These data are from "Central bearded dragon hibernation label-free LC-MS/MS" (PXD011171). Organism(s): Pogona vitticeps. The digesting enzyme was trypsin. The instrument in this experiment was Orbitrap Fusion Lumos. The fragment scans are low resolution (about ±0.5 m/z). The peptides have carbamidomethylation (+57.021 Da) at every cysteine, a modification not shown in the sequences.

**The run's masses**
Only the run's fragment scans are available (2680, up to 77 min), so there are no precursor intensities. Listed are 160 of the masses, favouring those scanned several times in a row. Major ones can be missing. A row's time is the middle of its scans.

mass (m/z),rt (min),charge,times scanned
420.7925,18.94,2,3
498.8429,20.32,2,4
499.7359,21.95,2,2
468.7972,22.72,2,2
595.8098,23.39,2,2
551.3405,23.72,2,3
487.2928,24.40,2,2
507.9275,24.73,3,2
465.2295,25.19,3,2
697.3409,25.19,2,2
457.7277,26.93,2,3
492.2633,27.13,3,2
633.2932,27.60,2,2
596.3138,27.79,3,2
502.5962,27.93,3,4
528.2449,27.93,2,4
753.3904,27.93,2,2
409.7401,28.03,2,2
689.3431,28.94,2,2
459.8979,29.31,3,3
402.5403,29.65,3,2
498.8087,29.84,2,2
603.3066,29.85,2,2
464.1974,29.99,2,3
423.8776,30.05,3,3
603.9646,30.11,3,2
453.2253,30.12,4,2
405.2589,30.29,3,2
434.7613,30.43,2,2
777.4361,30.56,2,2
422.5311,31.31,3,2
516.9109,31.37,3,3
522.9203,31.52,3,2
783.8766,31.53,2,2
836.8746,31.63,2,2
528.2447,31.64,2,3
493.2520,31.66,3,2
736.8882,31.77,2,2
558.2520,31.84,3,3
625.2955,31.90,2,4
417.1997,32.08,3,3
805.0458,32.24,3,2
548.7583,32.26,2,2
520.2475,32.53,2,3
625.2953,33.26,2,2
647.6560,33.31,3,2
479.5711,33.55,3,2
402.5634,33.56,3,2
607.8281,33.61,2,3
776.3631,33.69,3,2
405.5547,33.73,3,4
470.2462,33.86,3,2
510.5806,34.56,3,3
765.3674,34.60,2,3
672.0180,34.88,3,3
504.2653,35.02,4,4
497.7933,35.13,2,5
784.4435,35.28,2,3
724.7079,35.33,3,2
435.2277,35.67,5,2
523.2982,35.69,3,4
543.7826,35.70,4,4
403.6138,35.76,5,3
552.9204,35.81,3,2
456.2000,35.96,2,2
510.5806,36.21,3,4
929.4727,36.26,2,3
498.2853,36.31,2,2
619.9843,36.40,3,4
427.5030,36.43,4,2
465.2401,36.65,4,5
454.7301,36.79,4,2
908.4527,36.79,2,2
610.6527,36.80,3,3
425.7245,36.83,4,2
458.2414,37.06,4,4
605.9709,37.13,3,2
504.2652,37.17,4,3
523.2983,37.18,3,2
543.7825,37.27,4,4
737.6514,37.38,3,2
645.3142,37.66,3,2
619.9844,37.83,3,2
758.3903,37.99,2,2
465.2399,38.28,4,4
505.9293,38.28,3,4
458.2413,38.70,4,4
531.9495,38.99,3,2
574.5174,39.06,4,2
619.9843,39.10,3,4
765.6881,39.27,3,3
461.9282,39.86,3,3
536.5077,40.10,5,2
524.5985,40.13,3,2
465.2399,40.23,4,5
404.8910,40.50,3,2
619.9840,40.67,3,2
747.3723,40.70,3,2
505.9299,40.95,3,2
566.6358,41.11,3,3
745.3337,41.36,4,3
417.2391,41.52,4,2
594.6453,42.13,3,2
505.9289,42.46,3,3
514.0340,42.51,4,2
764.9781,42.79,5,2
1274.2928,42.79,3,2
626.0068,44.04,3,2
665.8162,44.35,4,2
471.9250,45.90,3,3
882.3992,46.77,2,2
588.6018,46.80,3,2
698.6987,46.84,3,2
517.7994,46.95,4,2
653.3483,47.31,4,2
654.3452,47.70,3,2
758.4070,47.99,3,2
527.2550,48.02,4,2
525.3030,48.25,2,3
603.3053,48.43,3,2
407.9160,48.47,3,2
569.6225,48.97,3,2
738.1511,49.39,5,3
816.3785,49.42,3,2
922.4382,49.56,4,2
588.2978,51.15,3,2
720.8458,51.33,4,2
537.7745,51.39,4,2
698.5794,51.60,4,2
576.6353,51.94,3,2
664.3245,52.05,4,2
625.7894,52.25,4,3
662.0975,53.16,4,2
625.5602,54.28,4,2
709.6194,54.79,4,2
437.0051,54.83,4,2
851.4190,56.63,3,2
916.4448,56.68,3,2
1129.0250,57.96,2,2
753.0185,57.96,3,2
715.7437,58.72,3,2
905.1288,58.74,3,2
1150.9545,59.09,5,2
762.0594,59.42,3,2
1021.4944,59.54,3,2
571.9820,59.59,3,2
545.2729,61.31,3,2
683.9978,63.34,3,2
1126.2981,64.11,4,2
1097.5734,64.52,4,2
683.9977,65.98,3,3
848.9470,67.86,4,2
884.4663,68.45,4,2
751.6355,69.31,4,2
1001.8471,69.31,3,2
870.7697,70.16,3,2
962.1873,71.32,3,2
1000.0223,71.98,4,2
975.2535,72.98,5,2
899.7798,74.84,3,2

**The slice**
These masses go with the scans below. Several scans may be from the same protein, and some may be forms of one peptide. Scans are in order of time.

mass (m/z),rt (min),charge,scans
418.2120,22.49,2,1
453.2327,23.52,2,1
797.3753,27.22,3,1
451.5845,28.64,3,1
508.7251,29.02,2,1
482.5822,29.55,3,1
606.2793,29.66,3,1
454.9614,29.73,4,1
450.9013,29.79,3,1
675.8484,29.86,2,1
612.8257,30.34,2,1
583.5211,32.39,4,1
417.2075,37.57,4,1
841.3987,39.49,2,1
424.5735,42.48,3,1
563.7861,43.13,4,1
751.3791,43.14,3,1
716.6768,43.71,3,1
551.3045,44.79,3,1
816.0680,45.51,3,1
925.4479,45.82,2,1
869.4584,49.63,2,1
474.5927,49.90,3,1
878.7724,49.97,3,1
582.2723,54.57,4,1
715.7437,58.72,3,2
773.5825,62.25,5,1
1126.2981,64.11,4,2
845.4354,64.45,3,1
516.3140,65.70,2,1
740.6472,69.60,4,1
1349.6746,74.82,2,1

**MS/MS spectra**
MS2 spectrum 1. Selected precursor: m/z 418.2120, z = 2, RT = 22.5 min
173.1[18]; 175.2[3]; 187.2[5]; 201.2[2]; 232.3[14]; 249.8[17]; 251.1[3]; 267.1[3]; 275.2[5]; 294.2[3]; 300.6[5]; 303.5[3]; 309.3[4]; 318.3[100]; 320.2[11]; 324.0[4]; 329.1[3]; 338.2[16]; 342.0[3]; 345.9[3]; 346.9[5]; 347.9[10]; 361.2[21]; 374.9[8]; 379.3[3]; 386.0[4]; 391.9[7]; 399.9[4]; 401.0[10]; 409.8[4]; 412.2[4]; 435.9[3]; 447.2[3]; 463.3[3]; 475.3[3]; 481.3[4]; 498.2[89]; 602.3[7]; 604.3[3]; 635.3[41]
Top hit: SLHHEGR
Estimated confidence: 99%
Protein: Emerin isoform X1 (EMD, A0ABM5FQ75)
Explained peaks: y5^2+ at 318.3; y4 at 498.2; y5 at 635.3; y3 at 361.2; a2 at 173.1; y4^2+ at 249.8; b3 at 338.2; y2 at 232.3; b3-18 at 320.2; y4-17 at 481.3; y1 at 175.2; b5 at 604.3; b4 at 475.3; b2 at 201.2

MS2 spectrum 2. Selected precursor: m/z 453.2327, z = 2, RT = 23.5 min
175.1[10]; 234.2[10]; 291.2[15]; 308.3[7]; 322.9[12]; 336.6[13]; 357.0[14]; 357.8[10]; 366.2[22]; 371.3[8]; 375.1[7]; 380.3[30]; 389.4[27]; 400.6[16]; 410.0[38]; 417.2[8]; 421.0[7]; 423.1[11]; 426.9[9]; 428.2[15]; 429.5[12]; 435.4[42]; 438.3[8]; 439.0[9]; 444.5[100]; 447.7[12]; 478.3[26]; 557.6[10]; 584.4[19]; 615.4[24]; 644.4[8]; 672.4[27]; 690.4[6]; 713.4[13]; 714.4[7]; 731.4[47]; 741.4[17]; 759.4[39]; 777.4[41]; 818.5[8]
Top hit: SSFRHGSK
Estimated confidence: 99%
Protein: Myelin basic protein (MBP, A0ABM5GB13)
Explained peaks: prec-18^2+ at 444.5; y6 at 731.4; b7 at 759.4; y7^2+ at 410.0; b7^2+ at 380.3; b6 at 672.4; b4 at 478.3; b5 at 615.4; y6^2+ at 366.2; y5 at 584.4; b7-18 at 741.4; y3 at 291.2; y4 at 428.2; y6-18 at 713.4; b2 at 175.1; y2 at 234.2; y7 at 818.5; a6 at 644.4; b7-18^2+ at 371.3; b5^2+ at 308.3

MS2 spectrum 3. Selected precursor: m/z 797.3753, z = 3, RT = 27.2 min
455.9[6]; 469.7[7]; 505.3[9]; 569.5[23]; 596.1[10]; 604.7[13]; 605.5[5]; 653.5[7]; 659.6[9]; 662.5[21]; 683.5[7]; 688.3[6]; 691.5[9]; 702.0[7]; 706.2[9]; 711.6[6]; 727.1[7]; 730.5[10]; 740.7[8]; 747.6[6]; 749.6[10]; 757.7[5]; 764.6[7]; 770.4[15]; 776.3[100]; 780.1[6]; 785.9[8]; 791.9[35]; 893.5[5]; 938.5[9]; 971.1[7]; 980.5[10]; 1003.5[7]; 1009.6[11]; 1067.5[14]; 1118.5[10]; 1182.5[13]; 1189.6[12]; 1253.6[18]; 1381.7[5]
Top hit: TAQTRENHAKADSSVSQEQM[Oxidation]R
Estimated confidence: 90%
Protein: Protein kinase C and casein kinase substrate in neurons protein 3 isoform X1 (PACSIN3, A0ABM5F9P9)
Explained peaks: prec-18^3+ at 791.9; b10^2+ at 569.5; b12^2+ at 662.5; y11 at 1253.6; y9 at 1067.5; b11^2+ or b17^3+ at 604.7; y10 at 1182.5; b9 at 1009.6; b11-18^2+ at 596.1; y8 at 980.5; b14^2+ at 749.6; y12^2+ at 691.5; b13^2+ at 706.2; b8 at 938.5; b9^2+ at 505.3; y13^2+ at 727.1; b8^2+ at 469.7; b12-18^2+ at 653.5; b18^2+ at 971.1; y12 at 1381.7; y7 at 893.5

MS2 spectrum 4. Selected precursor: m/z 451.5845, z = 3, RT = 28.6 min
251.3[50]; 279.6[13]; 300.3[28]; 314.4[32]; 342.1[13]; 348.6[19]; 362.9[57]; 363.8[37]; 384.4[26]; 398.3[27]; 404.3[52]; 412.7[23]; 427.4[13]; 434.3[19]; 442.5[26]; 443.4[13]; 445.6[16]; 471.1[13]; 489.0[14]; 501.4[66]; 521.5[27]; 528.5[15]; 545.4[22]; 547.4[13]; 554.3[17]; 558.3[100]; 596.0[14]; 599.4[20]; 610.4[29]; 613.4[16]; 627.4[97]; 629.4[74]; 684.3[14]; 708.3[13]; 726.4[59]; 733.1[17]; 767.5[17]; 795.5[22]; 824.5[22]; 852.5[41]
Top hit: KGRDVAPAGPGATR
Estimated confidence: 90%
Protein: Pre-B-cell leukemia transcription factor-interacting protein 1 (PBXIP1, A0A6J0U484)
Explained peaks: y6 at 558.3; b6 at 627.4; y7 at 629.4; y5 at 501.4; y8 at 726.4; b7^2+ at 362.9; y4 at 404.3; y5^2+ at 251.3; b9 at 852.5; b6^2+ or a3 at 314.4; b8^2+ at 398.3; b8 at 795.5; a6 at 599.4

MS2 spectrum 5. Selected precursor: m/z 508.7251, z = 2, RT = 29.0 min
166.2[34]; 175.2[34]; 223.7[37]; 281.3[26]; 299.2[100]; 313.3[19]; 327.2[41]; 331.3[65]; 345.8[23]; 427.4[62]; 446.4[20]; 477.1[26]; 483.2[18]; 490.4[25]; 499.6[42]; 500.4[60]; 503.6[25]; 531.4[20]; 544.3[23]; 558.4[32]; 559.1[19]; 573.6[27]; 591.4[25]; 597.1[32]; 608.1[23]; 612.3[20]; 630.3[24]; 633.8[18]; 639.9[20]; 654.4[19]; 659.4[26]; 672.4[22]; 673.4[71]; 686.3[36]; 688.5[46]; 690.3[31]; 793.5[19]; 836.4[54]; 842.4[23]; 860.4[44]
Top hit: YYEDDRR
Estimated confidence: 99%
Protein: Electron transfer flavoprotein regulatory factor 1 (ETFRF1, A0A6J0U7K7)
Explained peaks: a2 at 299.2; y2 at 331.3; y6^2+ at 427.4; prec-18^2+ at 499.6; b2 at 327.2; b5 at 686.3; y1 at 175.2; y5 at 690.3; y4^2+ at 281.3; b6 at 842.4; y5^2+ at 345.8; y4-17 at 544.3; y5-18 at 672.4; y3 at 446.4; y2-18 at 313.3

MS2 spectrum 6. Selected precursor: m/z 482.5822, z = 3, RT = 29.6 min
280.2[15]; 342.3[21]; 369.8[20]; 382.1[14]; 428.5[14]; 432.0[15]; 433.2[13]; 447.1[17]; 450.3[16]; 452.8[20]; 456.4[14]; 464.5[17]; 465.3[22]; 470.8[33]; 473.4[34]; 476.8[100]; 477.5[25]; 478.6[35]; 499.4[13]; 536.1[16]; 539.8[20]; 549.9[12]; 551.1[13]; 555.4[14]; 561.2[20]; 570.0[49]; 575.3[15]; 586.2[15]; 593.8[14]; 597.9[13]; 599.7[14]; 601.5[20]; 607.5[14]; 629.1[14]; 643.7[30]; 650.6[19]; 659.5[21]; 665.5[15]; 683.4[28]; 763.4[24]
Top hit: CFARVEPSHKSK
Estimated confidence: 99%
Protein: Calcium-transporting ATPase (ATP2A2, A0ABM5F2E0)
Explained peaks: prec-18^3+ at 476.8; y10^2+ at 570.0; y11^2+ at 643.7; y6 at 683.4; b6 at 763.4; y6^2+ at 342.3; b11^2+ at 650.6; y5 at 586.2; a2 at 280.2; y8^2+ at 456.4; b6^2+ at 382.1; y4 at 499.4

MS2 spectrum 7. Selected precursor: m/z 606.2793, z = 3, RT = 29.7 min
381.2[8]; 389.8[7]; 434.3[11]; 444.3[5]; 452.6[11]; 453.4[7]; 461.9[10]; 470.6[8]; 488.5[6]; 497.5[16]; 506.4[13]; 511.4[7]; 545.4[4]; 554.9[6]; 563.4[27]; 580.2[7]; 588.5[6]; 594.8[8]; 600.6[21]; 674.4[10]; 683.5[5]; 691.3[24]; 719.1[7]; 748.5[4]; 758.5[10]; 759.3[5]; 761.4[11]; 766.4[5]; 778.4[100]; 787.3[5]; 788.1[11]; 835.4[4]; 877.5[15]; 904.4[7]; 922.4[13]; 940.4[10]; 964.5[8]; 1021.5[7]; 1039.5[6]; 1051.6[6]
Top hit: ENHAKADSSVSQEQMR
Estimated confidence: 99%
Protein: Protein kinase C and casein kinase substrate in neurons protein 3 isoform X1 (PACSIN3, A0ABM5F9P9)
Explained peaks: y6 at 778.4; y4 at 563.4; y5 at 691.3; prec-18^3+ at 600.6; y7 at 877.5; b9-18 at 922.4; y6-17 at 761.4; y3 at 434.3; b9 at 940.4; b9-18^2+ or b13^3+ at 461.9; y12-18^2+ or y5-17 at 674.4; b9^2+ at 470.6; b3 at 381.2; y8 at 964.5; y13^2+ at 719.1; b10-18 at 1021.5; b5 at 580.2; y6^2+ at 389.8; y9 at 1051.6; b10 at 1039.5; b11-18^2+ at 554.9; b7 at 766.4; y14^2+ at 787.3; b7-18 at 748.5

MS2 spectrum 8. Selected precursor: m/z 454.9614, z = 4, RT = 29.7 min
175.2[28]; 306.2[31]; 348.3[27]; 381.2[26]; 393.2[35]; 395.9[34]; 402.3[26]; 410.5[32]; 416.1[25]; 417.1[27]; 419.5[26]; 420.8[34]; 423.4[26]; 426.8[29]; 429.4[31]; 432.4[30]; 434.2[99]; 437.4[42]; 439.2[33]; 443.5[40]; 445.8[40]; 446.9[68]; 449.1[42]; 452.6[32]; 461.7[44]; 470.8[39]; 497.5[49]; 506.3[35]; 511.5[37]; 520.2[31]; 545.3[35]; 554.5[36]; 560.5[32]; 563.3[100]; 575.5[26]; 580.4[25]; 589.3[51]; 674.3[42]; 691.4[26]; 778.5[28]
Same neutral mass as scan 7, in a different charge state and at about the same time. Shared peaks include scan 7's b3, b5, b9^2+, y3, y4, y5 and y6.
Top hit: ENHAKADSSVSQEQMR
Estimated confidence: 99%
Protein: Protein kinase C and casein kinase substrate in neurons protein 3 isoform X1 (PACSIN3, A0ABM5F9P9)
Explained peaks: y4 at 563.3; y3 at 434.2; b9^2+ at 470.8; b10^2+ at 520.2; y2 at 306.2; y1 at 175.2; y6 at 778.5; y3-17 at 417.1; b3 at 381.2; y5 at 691.4; b5 at 580.4

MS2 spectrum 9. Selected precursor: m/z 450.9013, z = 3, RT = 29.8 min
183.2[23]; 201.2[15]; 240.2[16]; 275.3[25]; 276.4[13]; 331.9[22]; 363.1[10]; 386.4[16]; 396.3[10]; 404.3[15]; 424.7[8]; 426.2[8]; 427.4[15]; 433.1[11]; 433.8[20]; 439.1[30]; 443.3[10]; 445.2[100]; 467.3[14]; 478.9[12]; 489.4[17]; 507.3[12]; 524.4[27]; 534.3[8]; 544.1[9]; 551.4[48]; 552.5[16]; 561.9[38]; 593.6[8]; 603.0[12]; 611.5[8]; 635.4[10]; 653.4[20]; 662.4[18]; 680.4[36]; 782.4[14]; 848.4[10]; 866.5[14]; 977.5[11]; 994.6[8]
Top hit: EVKQGEEFEKK
Estimated confidence: 99%
Protein: Adenylate kinase isoenzyme 1 (AK1, A0A6J0TPN0)
Explained peaks: prec-18^3+ at 445.2; y4 at 551.4; y9^2+ at 561.9; y5 at 680.4; y2 at 275.3; b6-18 at 653.4; y7^2+ at 433.8; y5-18 at 662.4; y4 13C at 552.5; y3-18 at 386.4; a2 at 201.2; y3 at 404.3; b7-18 at 782.4; y7 at 866.5; b4-18 at 467.3; y8-17 at 977.5; y7-18 at 848.4; y8 at 994.6; y4-17 at 534.3; y7-18^2+ at 424.7; y10^2+ at 611.5

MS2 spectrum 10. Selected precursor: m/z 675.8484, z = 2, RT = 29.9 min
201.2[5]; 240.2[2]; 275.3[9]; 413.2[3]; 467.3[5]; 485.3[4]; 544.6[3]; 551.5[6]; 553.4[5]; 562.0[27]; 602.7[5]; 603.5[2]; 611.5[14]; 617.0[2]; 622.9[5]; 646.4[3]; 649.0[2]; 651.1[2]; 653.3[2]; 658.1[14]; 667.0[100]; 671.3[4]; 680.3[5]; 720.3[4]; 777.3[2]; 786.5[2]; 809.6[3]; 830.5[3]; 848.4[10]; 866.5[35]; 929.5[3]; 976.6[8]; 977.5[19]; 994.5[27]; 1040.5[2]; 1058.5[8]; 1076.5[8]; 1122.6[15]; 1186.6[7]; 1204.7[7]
Same neutral mass as scan 9, in a different charge state and at about the same time. Recurring here: scan 9's y2, y4, y5, y7, y8, y9^2+ and y10^2+.
Top hit: EVKQGEEFEKK
Estimated confidence: 99%
Protein: Adenylate kinase isoenzyme 1 (AK1, A0A6J0TPN0)
Explained peaks: prec-18^2+ at 667.0; y7 at 866.5; y8 at 994.5; y9^2+ at 562.0; y8-17 at 977.5; y9 at 1122.6; y10^2+ at 611.5; y7-18 at 848.4; y2 at 275.3; y8-18 at 976.6; b9-18 at 1058.5; b9 at 1076.5; b10-18 at 1186.6; y4 at 551.5; a2 at 201.2; b4-18 at 467.3; y5 at 680.3; b4 at 485.3; b6 at 671.3; b8-18 at 929.5; b6-18 at 653.3

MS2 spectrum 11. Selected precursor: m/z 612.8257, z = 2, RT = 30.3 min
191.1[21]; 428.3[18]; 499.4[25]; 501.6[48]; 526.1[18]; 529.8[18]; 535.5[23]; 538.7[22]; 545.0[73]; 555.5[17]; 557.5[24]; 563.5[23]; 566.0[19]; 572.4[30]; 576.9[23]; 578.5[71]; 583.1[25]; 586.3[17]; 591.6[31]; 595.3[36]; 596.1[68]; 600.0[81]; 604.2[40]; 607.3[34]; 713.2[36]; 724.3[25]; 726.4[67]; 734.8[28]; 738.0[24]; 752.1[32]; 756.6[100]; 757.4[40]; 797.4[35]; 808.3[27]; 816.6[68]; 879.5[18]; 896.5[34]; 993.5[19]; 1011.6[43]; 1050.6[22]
Against scan 4, the neutral mass is about 128.09 Da lighter. The peaks in common include that scan's y8. Shifted by that mass: scan 4's b6 to 499.4 (b5 here), b9 to 724.3 (b8 here).
Top hit: GRDVAPAGPGATR
Estimated confidence: 99%
Protein: Pre-B-cell leukemia transcription factor-interacting protein 1 (PBXIP1, A0A6J0U484)
Explained peaks: b6 at 596.1; y8 at 726.4; y11 at 1011.6; prec-18^2+ at 604.2; y9 at 797.4; y10 at 896.5; b8 at 724.3; b5 at 499.4; b12 at 1050.6; y11-18 at 993.5; y10-17 at 879.5; b4 at 428.3

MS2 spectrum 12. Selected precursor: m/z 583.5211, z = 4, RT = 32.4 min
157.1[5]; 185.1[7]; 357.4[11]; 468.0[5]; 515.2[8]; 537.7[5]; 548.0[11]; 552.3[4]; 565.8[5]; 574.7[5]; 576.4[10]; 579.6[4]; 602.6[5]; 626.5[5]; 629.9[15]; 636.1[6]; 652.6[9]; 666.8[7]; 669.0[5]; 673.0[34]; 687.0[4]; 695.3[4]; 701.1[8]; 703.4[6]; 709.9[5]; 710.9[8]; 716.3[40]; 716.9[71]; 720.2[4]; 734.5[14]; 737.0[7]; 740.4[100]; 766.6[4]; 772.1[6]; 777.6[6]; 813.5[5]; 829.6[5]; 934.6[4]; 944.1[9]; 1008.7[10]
Top hit: IAMENDDGRTEEEKHSSVQR
Estimated confidence: 90%
Protein: Ataxin-2-like protein (ATXN2L, A0A6J0TIW2)
Explained peaks: y19^3+ at 740.4; y18^3+ at 716.3; y17^3+ or b12-17^2+ at 673.0; y16^3+ at 629.9; y6^2+ at 357.4; y17^2+ at 1008.7; y5 at 576.4; y16^2+ at 944.1; b2 at 185.1; y13^2+ at 772.1; y14^2+ at 829.6; y6-18 at 695.3; b10^2+ at 552.3

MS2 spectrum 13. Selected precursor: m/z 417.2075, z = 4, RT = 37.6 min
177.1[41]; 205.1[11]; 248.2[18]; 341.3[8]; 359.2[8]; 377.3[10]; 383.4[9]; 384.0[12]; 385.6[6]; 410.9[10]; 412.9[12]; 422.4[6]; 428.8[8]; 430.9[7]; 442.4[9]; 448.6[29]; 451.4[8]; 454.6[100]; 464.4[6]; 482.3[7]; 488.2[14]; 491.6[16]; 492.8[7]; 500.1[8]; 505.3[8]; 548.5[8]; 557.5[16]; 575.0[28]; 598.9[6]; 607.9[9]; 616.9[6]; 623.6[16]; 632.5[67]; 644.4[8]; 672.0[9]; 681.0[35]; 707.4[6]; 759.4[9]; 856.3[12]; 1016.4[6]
Top hit: GFTPDGRDLSDKETK
Estimated confidence: 99%
Protein: Parvalbumin (PVALB, A0A6J0T480)
Explained peaks: y12^3+ at 454.6; y11^2+ at 632.5; a2 at 177.1; y12^2+ at 681.0; y10^2+ at 575.0; y2 at 248.2; y11-18^2+ at 623.6; y13^3+ at 488.2; prec-18^4+ at 412.9; b2 at 205.1; y3 at 377.3; y7^2+ at 410.9; y12-18^2+ at 672.0; y3-18 at 359.2; y4 at 505.3; y6 at 707.4

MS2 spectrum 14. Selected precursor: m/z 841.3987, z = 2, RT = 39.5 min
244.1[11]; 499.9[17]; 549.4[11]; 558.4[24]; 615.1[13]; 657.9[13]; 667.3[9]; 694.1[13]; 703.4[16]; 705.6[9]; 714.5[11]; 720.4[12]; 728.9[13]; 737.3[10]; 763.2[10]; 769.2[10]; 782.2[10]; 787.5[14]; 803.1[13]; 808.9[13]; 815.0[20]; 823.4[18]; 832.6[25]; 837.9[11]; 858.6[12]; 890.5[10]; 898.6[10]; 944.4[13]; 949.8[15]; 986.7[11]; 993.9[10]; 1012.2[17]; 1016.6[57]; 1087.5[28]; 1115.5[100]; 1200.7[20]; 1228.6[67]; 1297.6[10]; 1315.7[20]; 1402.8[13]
Top hit: LRQSEDESAVLSSSSS
Estimated confidence: 99%
Protein: Sperm-associated antigen 7 homolog (SPAG7, A0ABM5EJR6)
Explained peaks: b10 at 1115.5; b11 at 1228.6; b9 at 1016.6; prec-18^2+ at 832.6; b10^2+ at 558.4; b12 at 1315.7; a11 at 1200.7; b13 at 1402.8; b11^2+ at 615.1; b7 at 858.6; y6-18 or b10-18^2+ at 549.4; b12-18 at 1297.6

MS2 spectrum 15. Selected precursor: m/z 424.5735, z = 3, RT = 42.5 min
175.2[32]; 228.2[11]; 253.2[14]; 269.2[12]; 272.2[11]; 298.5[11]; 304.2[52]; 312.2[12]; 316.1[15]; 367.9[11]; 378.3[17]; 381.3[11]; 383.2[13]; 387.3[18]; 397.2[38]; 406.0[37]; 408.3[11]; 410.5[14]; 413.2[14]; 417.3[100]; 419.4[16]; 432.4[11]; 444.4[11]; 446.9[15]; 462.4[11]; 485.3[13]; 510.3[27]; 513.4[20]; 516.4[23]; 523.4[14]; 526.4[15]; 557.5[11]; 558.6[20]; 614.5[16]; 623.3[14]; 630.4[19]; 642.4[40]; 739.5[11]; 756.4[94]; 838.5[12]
Top hit: GVRLSENVIER
Estimated confidence: 99%
Protein: MICOS complex subunit MIC19 isoform X1 (CHCHD3, A0A6J0UCK6)
Explained peaks: y3 at 417.3; b7 at 756.4; y2 at 304.2; b6 at 642.4; y10^3+ at 406.0; y1 at 175.2; y4 at 516.4; b5 at 513.4; y9^2+ at 558.6; y5 at 630.4; b4-18 at 408.3

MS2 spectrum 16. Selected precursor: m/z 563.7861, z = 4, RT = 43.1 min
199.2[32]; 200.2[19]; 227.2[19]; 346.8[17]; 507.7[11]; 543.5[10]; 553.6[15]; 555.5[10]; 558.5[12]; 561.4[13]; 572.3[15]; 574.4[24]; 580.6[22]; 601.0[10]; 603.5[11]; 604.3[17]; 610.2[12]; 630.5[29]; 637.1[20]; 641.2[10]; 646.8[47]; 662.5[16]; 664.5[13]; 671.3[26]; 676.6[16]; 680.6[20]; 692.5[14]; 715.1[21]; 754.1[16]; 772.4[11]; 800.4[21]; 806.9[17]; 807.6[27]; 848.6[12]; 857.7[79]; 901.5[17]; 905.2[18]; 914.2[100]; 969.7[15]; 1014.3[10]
Top hit: ILAQITGTEHMKEPEPDNTK
Estimated confidence: 90%
Protein: PDZ and LIM domain protein 5 isoform X1 (PDLIM5, A0ABM5GK33)
Explained peaks: y16^2+ at 914.2; y15^2+ at 857.7; a2 at 199.2; y5 at 574.4; y7 at 800.4; b2 at 227.2; y14^2+ at 806.9; b12^2+ at 662.5; y15^3+ at 572.3

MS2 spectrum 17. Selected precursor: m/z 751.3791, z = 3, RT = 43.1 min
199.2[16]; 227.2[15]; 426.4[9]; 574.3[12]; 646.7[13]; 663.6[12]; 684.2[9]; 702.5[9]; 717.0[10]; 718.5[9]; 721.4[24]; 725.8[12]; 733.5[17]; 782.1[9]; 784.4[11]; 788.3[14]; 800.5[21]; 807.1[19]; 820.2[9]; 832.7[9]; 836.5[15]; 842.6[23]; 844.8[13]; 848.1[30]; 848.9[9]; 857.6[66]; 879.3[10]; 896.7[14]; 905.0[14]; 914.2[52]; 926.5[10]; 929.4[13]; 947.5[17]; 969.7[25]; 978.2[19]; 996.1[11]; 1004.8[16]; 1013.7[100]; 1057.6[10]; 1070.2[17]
The same neutral mass as scan 16, at another charge and at about the same time. The peaks in common include that scan's b2, y5, y7, y14^2+, y15^2+ and y16^2+.
Top hit: ILAQITGTEHMKEPEPDNTK
Estimated confidence: 99%
Protein: PDZ and LIM domain protein 5 isoform X1 (PDLIM5, A0ABM5GK33)
Explained peaks: y18^2+ at 1013.7; y15^2+ at 857.6; y16^2+ at 914.2; y7 at 800.5; y17^2+ at 978.2; y14^2+ at 807.1; y19^2+ at 1070.2; a2 at 199.2; b2 at 227.2; y8 at 929.4; y11^2+ at 663.6; y5 at 574.3; y9 at 1057.6; b4 at 426.4

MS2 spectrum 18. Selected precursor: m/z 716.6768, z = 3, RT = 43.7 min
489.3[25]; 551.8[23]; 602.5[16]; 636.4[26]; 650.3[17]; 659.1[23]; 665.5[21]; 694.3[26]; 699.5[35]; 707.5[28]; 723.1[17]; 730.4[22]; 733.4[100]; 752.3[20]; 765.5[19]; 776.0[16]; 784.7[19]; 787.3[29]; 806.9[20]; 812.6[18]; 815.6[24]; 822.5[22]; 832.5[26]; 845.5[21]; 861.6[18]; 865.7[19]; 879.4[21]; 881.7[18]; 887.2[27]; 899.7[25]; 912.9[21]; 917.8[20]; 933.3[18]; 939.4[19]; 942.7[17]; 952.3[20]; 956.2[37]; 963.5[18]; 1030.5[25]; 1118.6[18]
Top hit: LKEDQKSCEPTVPFPCGR
Estimated confidence: 90%
Protein: Coagulation factor IX-like (LOC110084966, A0A6J0UIC3)
Explained peaks: y6 at 733.4; b12-18^2+ at 699.5; y7 at 832.5; y5 at 636.4; y9 at 1030.5; y4 at 489.3; b9 at 1118.6

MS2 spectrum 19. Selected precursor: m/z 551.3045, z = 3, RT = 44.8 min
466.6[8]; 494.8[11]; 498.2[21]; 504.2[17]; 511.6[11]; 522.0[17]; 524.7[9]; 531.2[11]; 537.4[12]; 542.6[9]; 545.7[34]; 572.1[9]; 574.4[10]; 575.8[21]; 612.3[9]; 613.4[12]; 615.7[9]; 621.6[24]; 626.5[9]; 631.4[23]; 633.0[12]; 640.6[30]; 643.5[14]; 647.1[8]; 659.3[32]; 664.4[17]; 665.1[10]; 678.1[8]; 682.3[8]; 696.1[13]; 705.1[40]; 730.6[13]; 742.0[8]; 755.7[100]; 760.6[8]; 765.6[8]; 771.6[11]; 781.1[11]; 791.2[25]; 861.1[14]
Top hit: AATEEEHLKAQLLAK
Estimated confidence: 99%
Protein: MICOS complex subunit MIC19 isoform X1 (CHCHD3, A0A6J0UCK6)
Explained peaks: y13^2+ at 755.7; y12^2+ at 705.1; prec-18^3+ at 545.7; y11^2+ at 640.6; y14^2+ at 791.2; b6 or y11-18^2+ at 631.4; y6 at 643.5; y7 at 771.6; y9^2+ at 511.6

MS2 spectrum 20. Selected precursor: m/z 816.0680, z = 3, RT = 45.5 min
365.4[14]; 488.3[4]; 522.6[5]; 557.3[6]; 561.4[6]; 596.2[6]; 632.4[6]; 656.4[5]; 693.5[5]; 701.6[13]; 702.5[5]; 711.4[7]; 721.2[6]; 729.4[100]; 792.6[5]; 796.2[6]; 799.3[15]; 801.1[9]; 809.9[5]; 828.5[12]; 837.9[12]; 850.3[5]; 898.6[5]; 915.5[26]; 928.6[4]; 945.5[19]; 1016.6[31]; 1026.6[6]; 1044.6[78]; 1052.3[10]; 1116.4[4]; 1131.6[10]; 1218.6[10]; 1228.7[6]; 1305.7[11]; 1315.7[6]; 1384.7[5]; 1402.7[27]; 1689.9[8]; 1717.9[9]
Top hit: SQQPRFSNVPSSSESVPAGELSR
Estimated confidence: 99%
Protein: OCIA domain-containing protein 1 (OCIAD1, A0ABM5GI98)
Explained peaks: y7 at 729.4; y10 or b9 at 1044.6; a9 at 1016.6; y14 or b13 at 1402.7; y9 at 915.5; b8 at 945.5; y7^2+ at 365.4; y8 at 828.5; y13 at 1305.7; y20^2+ at 1052.3; y11 at 1131.6; y12 at 1218.6; b15-18^2+ at 801.1; b16 at 1717.9; y7-18 at 711.4; b12 at 1315.7; y5 at 561.4; y6 at 632.4; b11 at 1228.7; y11-18^2+ at 557.3; b15^2+ at 809.9; y21^2+ at 1116.4; b8-17 at 928.6

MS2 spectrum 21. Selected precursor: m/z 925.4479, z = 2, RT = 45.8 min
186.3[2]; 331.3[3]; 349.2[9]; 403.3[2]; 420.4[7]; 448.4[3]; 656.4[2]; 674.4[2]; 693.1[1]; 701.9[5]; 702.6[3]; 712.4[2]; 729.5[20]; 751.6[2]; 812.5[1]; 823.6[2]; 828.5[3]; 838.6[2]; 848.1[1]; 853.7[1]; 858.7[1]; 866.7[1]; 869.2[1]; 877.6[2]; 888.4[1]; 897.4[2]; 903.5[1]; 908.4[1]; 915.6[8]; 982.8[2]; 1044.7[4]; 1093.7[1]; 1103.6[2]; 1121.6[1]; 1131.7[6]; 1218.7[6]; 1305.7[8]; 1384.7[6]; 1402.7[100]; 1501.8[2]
Compared with scan 20, the neutral mass is about 596.30 Da lighter. Shared peaks include scan 20's y7, y8, y9, y11 and y13. Shifted by that mass: that scan's b8 to 349.2 (b3 here), b16 to 1121.6 (b11 here).
Top hit: FSNVPSSSESVPAGELSR
Estimated confidence: 99%
Protein: OCIA domain-containing protein 1 (OCIAD1, A0ABM5GI98)
Explained peaks: y14 at 1402.7; y7 at 729.5; b3 at 349.2; y13 at 1305.7; y9 at 915.6; a4 at 420.4; y11 at 1131.7; y14-18 at 1384.7; y14^2+ at 701.9; y10 at 1044.7; b3-18 at 331.3; y8 at 828.5; b4 at 448.4; y7-17 at 712.4; b11-18 at 1103.6; b11 at 1121.6

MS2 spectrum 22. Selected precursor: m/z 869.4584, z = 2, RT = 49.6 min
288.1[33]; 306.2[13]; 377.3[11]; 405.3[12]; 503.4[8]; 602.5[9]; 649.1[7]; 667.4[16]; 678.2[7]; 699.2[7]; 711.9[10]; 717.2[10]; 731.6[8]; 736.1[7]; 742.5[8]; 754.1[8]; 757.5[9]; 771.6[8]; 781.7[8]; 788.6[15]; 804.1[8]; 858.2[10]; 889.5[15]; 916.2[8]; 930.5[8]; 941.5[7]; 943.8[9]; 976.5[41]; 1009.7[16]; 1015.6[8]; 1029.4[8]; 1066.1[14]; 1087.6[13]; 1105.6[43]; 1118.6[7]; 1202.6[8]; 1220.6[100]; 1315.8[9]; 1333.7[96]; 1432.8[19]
Top hit: GTFVIDESTGEVKVTR
Estimated confidence: 99%
Protein: Cadherin-13 (CDH13, A0A6J0UAB1)
Explained peaks: y11 at 1220.6; y12 at 1333.7; y10 at 1105.6; y9 at 976.5; b3-18 at 288.1; y13 at 1432.8; y12^2+ at 667.4; y8 at 889.5; y7 at 788.6; b3 at 306.2; y10-18 at 1087.6; b4 at 405.3; a4 at 377.3; y13^2+ at 717.2; y5 at 602.5; y12-18 at 1315.8; y14-18^2+ at 781.7; y11-18 at 1202.6; y6 at 731.6; y4 at 503.4; b11-18 at 1118.6

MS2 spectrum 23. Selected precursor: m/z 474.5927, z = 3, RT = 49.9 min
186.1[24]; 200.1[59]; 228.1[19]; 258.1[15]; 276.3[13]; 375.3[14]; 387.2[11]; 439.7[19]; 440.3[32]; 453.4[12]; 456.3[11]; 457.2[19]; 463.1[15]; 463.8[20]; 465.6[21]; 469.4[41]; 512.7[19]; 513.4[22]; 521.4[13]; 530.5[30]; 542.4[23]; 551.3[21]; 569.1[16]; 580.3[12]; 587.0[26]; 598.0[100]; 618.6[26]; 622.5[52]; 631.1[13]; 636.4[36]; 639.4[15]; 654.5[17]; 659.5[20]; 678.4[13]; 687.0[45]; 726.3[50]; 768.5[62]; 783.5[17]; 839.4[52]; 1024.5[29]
Top hit: NLGIGKISSFEEK
Estimated confidence: 99%
Protein: Malate dehydrogenase (MDH2, A0ABM5EMH6)
Explained peaks: y11^2+ at 598.0; a2 at 200.1; y7 at 839.4; y6 at 726.3; y9 at 1024.5; b2 at 228.1; y9^2+ at 512.7; b8 at 783.5; y12^2+ at 654.5; y5 at 639.4; y2-18 at 258.1; b7-18 at 678.4; y2 at 276.3; y3-18 at 387.2

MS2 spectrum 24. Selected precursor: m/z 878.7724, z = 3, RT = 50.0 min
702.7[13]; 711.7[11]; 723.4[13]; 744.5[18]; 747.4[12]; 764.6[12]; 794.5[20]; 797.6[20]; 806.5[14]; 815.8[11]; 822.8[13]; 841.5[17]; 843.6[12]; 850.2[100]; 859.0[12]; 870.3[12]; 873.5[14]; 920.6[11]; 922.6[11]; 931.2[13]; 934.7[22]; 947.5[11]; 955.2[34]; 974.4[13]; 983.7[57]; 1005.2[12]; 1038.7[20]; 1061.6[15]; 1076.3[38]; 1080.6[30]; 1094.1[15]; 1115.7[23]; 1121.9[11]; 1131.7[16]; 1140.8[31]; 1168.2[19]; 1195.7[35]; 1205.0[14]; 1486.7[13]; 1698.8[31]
Top hit: ILQEGQGPLPDYQDGTKATFHYR
Estimated confidence: 99%
Protein: peptidylprolyl isomerase (AIP, A0A6J0TGX7)
Explained peaks: y14^2+ at 850.2; y17^2+ at 983.7; y19^2+ at 1076.3; y10 at 1195.7; y16^2+ at 955.2; y14 at 1698.8; y20^2+ at 1140.8; y9 at 1080.6; y6 at 794.5; b15-18^2+ or y21-18^3+ at 797.6; y18-18^2+ at 1038.7; y20-18^2+ at 1131.7; y21^2+ at 1205.0; b15^2+ or b8-17 at 806.5; y12 at 1486.7; y5 at 723.4; b18-18^2+ at 947.5; y7 at 922.6

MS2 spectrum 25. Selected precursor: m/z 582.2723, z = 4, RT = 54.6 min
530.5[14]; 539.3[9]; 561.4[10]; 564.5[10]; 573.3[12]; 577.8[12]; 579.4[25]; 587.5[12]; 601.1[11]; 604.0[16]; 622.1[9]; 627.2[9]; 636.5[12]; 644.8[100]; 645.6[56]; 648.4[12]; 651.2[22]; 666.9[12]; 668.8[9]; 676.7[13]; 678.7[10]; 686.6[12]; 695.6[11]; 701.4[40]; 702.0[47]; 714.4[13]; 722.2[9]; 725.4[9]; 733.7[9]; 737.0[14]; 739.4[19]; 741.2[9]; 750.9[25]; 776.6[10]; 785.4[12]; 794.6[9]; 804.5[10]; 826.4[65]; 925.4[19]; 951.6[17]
Top hit: RVDDGSRLCNDLVSCFQER
Estimated confidence: 90%
Protein: Protein kinase C and casein kinase substrate in neurons protein 3 isoform X1 (PACSIN3, A0ABM5F9P9)
Explained peaks: b11^2+ at 644.8; y6 at 826.4; b12^2+ at 701.4; y4 at 579.4; b13^2+ at 750.9; y5 at 739.4; y7 at 925.4; b9^2+ at 530.5; y11^2+ at 714.4; b10^2+ at 587.5; b14^2+ at 794.6

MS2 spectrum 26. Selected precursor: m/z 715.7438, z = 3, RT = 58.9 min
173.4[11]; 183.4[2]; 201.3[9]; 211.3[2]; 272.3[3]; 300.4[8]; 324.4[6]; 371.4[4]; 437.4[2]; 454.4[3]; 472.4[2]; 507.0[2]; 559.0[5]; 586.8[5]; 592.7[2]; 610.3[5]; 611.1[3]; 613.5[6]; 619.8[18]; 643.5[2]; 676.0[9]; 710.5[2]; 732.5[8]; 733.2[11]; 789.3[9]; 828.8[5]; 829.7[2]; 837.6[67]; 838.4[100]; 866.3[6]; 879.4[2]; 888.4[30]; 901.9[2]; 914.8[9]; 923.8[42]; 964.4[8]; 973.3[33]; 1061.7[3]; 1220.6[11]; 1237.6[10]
Top hit: SIVATPILIPENQRPPFPR
Estimated confidence: 99%
Protein: Cadherin-13 (CDH13, A0A6J0UAB1)
Explained peaks: y14^2+ at 837.6; y16^2+ at 923.8; y17^2+ at 973.3; y15^2+ at 888.4; y10^2+ at 619.8; a2 at 173.4; y10 at 1237.6; b2 at 201.3; y11^2+ at 676.0; y16-18^2+ at 914.8; y13^2+ at 789.3; y12^2+ at 732.5; b3 at 300.4; y17-18^2+ at 964.4; y5 at 613.5; b4 at 371.4; b5-18 at 454.4; b5 at 472.4; b2-18 at 183.4

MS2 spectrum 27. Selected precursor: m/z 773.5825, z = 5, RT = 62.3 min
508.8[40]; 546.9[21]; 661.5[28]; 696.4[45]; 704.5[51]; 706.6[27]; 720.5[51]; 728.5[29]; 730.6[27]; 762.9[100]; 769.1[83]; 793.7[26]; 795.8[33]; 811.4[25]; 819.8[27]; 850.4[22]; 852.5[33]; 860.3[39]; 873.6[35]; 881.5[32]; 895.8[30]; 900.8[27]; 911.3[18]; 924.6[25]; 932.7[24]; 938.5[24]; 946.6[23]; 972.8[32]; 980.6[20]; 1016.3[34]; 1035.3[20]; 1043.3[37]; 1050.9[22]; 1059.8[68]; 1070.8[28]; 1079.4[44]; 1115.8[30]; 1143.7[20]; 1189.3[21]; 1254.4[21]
Top hit: unidentified

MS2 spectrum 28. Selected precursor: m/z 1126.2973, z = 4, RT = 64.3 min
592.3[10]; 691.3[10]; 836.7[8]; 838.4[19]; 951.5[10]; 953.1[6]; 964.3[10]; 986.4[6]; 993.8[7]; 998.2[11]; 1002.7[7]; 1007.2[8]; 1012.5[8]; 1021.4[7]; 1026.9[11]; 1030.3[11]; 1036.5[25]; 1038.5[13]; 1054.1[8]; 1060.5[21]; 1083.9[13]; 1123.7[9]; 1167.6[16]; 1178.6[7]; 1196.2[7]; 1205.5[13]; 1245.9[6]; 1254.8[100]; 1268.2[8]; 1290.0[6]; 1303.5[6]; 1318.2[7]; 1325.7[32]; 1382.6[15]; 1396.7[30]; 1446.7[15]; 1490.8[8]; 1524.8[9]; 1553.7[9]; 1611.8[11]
Top hit: unassigned

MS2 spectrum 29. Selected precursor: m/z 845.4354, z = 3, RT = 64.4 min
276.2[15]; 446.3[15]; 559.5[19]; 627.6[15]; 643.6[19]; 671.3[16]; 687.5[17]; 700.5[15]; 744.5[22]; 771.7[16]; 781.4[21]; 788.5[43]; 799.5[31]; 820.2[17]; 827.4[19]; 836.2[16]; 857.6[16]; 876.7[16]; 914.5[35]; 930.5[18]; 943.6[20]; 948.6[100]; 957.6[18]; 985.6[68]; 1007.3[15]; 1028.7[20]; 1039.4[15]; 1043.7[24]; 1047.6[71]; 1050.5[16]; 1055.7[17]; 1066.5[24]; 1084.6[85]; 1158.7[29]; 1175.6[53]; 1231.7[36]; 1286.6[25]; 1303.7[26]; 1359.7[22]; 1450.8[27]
Top hit: KINAEGSVDAVFQQVCTQLDALK
Estimated confidence: 99%
Protein: Adenylate kinase isoenzyme 1 (AK1, A0A6J0TPN0)
Explained peaks: y8 at 948.6; b11 at 1084.6; y9 at 1047.6; b10 at 985.6; y10 at 1175.6; y7 at 788.5; b12 at 1231.7; b9 at 914.5; b8 at 799.5; y10-17 at 1158.7; y12 at 1450.8; y11 at 1303.7; y11-17 at 1286.6; b13 at 1359.7; b14^2+ at 744.5; b8-18 at 781.4; y11-18^2+ at 643.6; y5 at 559.5; y8-18 at 930.5; y6 at 687.5; b13-18^2+ at 671.3; b7 at 700.5; y4 at 446.3

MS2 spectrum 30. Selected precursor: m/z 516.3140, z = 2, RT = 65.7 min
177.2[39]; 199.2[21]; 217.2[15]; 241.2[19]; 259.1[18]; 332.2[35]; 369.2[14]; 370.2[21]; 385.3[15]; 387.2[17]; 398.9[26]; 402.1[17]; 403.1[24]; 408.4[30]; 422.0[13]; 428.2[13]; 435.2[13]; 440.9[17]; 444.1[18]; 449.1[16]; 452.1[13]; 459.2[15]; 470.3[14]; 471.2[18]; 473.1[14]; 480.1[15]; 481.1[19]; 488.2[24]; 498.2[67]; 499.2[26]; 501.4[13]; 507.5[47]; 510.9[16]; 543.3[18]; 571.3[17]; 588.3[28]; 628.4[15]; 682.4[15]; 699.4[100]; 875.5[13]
Top hit: SEVKSVVKR
Estimated confidence: 98%
Protein: Kinesin heavy chain isoform X1 (KIF5A, A0ABM5FPD9)
Explained peaks: y6-17 at 699.4; prec-18^2+ at 507.5; y7^2+ at 408.4; y5 at 588.3; b4 at 444.1; y5-17 at 571.3; y3 at 402.1; b2 at 217.2; y4 at 501.4

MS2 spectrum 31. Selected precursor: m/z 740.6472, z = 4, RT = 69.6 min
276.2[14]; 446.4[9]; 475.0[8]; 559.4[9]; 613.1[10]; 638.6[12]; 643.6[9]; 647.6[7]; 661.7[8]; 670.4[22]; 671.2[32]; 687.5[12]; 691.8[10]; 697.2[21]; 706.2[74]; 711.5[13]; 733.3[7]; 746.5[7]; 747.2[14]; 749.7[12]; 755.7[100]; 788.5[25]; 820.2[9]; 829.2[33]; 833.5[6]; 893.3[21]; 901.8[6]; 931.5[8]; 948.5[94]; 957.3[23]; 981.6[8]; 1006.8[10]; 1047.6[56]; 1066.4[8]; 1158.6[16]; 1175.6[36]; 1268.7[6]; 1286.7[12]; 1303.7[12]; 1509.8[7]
Compared with scan 29, the neutral mass is about 425.28 Da heavier. Shared peaks include that scan's y4, y5, y6, y7, y8, y9, y10 and y11. Shifted by that mass, divided by the ion's charge: scan 29's b11 to 1509.8 (b15 here), b14^2+ to 957.3 (b18^2+ here).
Top hit: GIVRKINAEGSVDAVFQQVCTQLDALK
Estimated confidence: 99%
Protein: Adenylate kinase isoenzyme 1 (AK1, A0A6J0TPN0)
Explained peaks: b15^2+ at 755.7; y8 at 948.5; b14^2+ at 706.2; y9 at 1047.6; y10 at 1175.6; b16^2+ at 829.2; y7 at 788.5; b18^2+ at 957.3; b13^2+ or y6-17 at 670.4; b14-18^2+ at 697.2; b17^2+ at 893.3; y10-17 at 1158.6; y11 at 1303.7; y11-17 at 1286.7; b18^3+ at 638.6; y6 at 687.5; b19^2+ at 1006.8; b12^2+ at 613.1; y5 at 559.4; y4 at 446.4; b16-18^2+ at 820.2; b9 at 981.6; y8-17 at 931.5; y8^2+ at 475.0; b13-18^2+ at 661.7; b15-18^2+ at 746.5; b15 at 1509.8

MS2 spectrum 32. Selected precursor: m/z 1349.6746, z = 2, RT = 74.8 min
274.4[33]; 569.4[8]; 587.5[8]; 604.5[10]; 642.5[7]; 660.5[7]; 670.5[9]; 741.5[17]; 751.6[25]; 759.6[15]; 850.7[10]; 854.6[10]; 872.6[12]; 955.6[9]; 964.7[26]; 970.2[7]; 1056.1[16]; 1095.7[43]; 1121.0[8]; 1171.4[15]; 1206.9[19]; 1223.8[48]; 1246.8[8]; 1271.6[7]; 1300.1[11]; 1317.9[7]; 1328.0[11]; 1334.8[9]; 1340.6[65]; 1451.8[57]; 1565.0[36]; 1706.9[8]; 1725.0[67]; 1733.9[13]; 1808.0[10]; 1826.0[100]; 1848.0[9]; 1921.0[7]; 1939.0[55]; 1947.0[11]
Top hit: VGEATETALTCLVEKMNVFNTDVR picked at isotope +1
Estimated confidence: 90%
Protein: Calcium-transporting ATPase (ATP2A1, A0ABM5GSL3)
Explained peaks: y15 at 1826.0; y14 at 1725.0; prec-18^2+ at 1340.6; y12 at 1451.8; y16 at 1939.0; y10 at 1223.8; y9 at 1095.7; y13 at 1565.0; y2 at 274.4; y8 at 964.7; y6 at 751.6; y21^2+ at 1206.9; b8-18 at 741.5; y18^2+ at 1056.1; y20^2+ at 1171.4; b8 at 759.6; b16 at 1733.9; b9 at 872.6; b13-18 at 1328.0; b18 at 1947.0; y23^2+ at 1300.1; y7 at 850.7; y5 at 604.5; y15-18 at 1808.0; b9-18 at 854.6; b17 at 1848.0; b7-18 at 670.5; b10-18 at 955.6; y11-18 at 1334.8; y19^2+ at 1121.0; y14-18 at 1706.9; b6-18 at 569.4; b12 at 1246.8; y22^2+ at 1271.6; y16^2+ at 970.2; a7 at 660.5; y16-18 at 1921.0; a13 at 1317.9

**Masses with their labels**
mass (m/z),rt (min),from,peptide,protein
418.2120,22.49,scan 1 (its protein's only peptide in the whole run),SLHHEGR,EMD (rests on one peptide)
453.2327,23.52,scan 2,SSFRHGSK,MBP
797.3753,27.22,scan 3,TAQTRENHAKADSSVSQEQM[Oxidation]R,PACSIN3
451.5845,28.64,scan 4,KGRDVAPAGPGATR,PBXIP1
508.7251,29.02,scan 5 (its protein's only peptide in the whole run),YYEDDRR,ETFRF1 (rests on one peptide)
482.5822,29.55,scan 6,CFARVEPSHKSK,ATP2A2
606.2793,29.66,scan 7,ENHAKADSSVSQEQMR,PACSIN3
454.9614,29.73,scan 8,ENHAKADSSVSQEQMR,PACSIN3
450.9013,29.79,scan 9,EVKQGEEFEKK,AK1
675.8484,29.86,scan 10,EVKQGEEFEKK,AK1
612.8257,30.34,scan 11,GRDVAPAGPGATR,PBXIP1
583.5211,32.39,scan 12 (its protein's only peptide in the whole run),IAMENDDGRTEEEKHSSVQR,ATXN2L (rests on one peptide)
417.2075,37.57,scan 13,GFTPDGRDLSDKETK,PVALB
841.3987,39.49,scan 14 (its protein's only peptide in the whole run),LRQSEDESAVLSSSSS,SPAG7 (rests on one peptide)
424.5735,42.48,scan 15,GVRLSENVIER,CHCHD3
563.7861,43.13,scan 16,ILAQITGTEHMKEPEPDNTK,PDLIM5
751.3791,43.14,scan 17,ILAQITGTEHMKEPEPDNTK,PDLIM5
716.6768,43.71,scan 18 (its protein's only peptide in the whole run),LKEDQKSCEPTVPFPCGR,Coagulation factor IX-like (A0A6J0UIC3) (rests on one peptide)
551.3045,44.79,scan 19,AATEEEHLKAQLLAK,CHCHD3
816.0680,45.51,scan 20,SQQPRFSNVPSSSESVPAGELSR,OCIAD1
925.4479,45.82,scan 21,FSNVPSSSESVPAGELSR,OCIAD1
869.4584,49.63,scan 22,GTFVIDESTGEVKVTR,CDH13
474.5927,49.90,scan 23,NLGIGKISSFEEK,MDH2
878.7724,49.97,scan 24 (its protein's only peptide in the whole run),ILQEGQGPLPDYQDGTKATFHYR,AIP (rests on one peptide)
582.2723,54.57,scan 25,RVDDGSRLCNDLVSCFQER,PACSIN3
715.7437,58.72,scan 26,SIVATPILIPENQRPPFPR,CDH13
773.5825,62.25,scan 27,no label,-
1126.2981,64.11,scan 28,no label,-
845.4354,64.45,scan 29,KINAEGSVDAVFQQVCTQLDALK,AK1
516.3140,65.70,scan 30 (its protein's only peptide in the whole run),SEVKSVVKR,KIF5A (rests on one peptide)
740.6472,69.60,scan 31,GIVRKINAEGSVDAVFQQVCTQLDALK,AK1
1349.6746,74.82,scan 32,VGEATETALTCLVEKMNVFNTDVR picked at isotope +1,ATP2A1

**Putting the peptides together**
- Scans 3, 7, 8 and 25: 3 peptides of Protein kinase C and casein kinase substrate in neurons protein 3 isoform X1 (PACSIN3, A0ABM5F9P9). These scans cover residues 49-67 and 187-207 of its 478 residues.
- Scans 4 and 11: 2 peptides of Pre-B-cell leukemia transcription factor-interacting protein 1 (PBXIP1, A0A6J0U484). These scans cover residues 149-162 of its 654 residues.
- Scans 9, 10, 29 and 31: 3 peptides of Adenylate kinase isoenzyme 1 (AK1, A0A6J0TPN0). These scans cover residues 99-109 and 169-195 of its 195 residues.
- Scans 15 and 19: 2 peptides of MICOS complex subunit MIC19 isoform X1 (CHCHD3, A0A6J0UCK6). These scans cover residues 65-75 and 167-181 of its 283 residues.
- Scans 20 and 21: 2 peptides of OCIA domain-containing protein 1 (OCIAD1, A0ABM5GI98). These scans cover residues 115-137 of its 239 residues.
- Scans 22 and 26: 2 peptides of Cadherin-13 (CDH13, A0A6J0UAB1). These scans cover residues 140-158 and 187-202 of its 712 residues.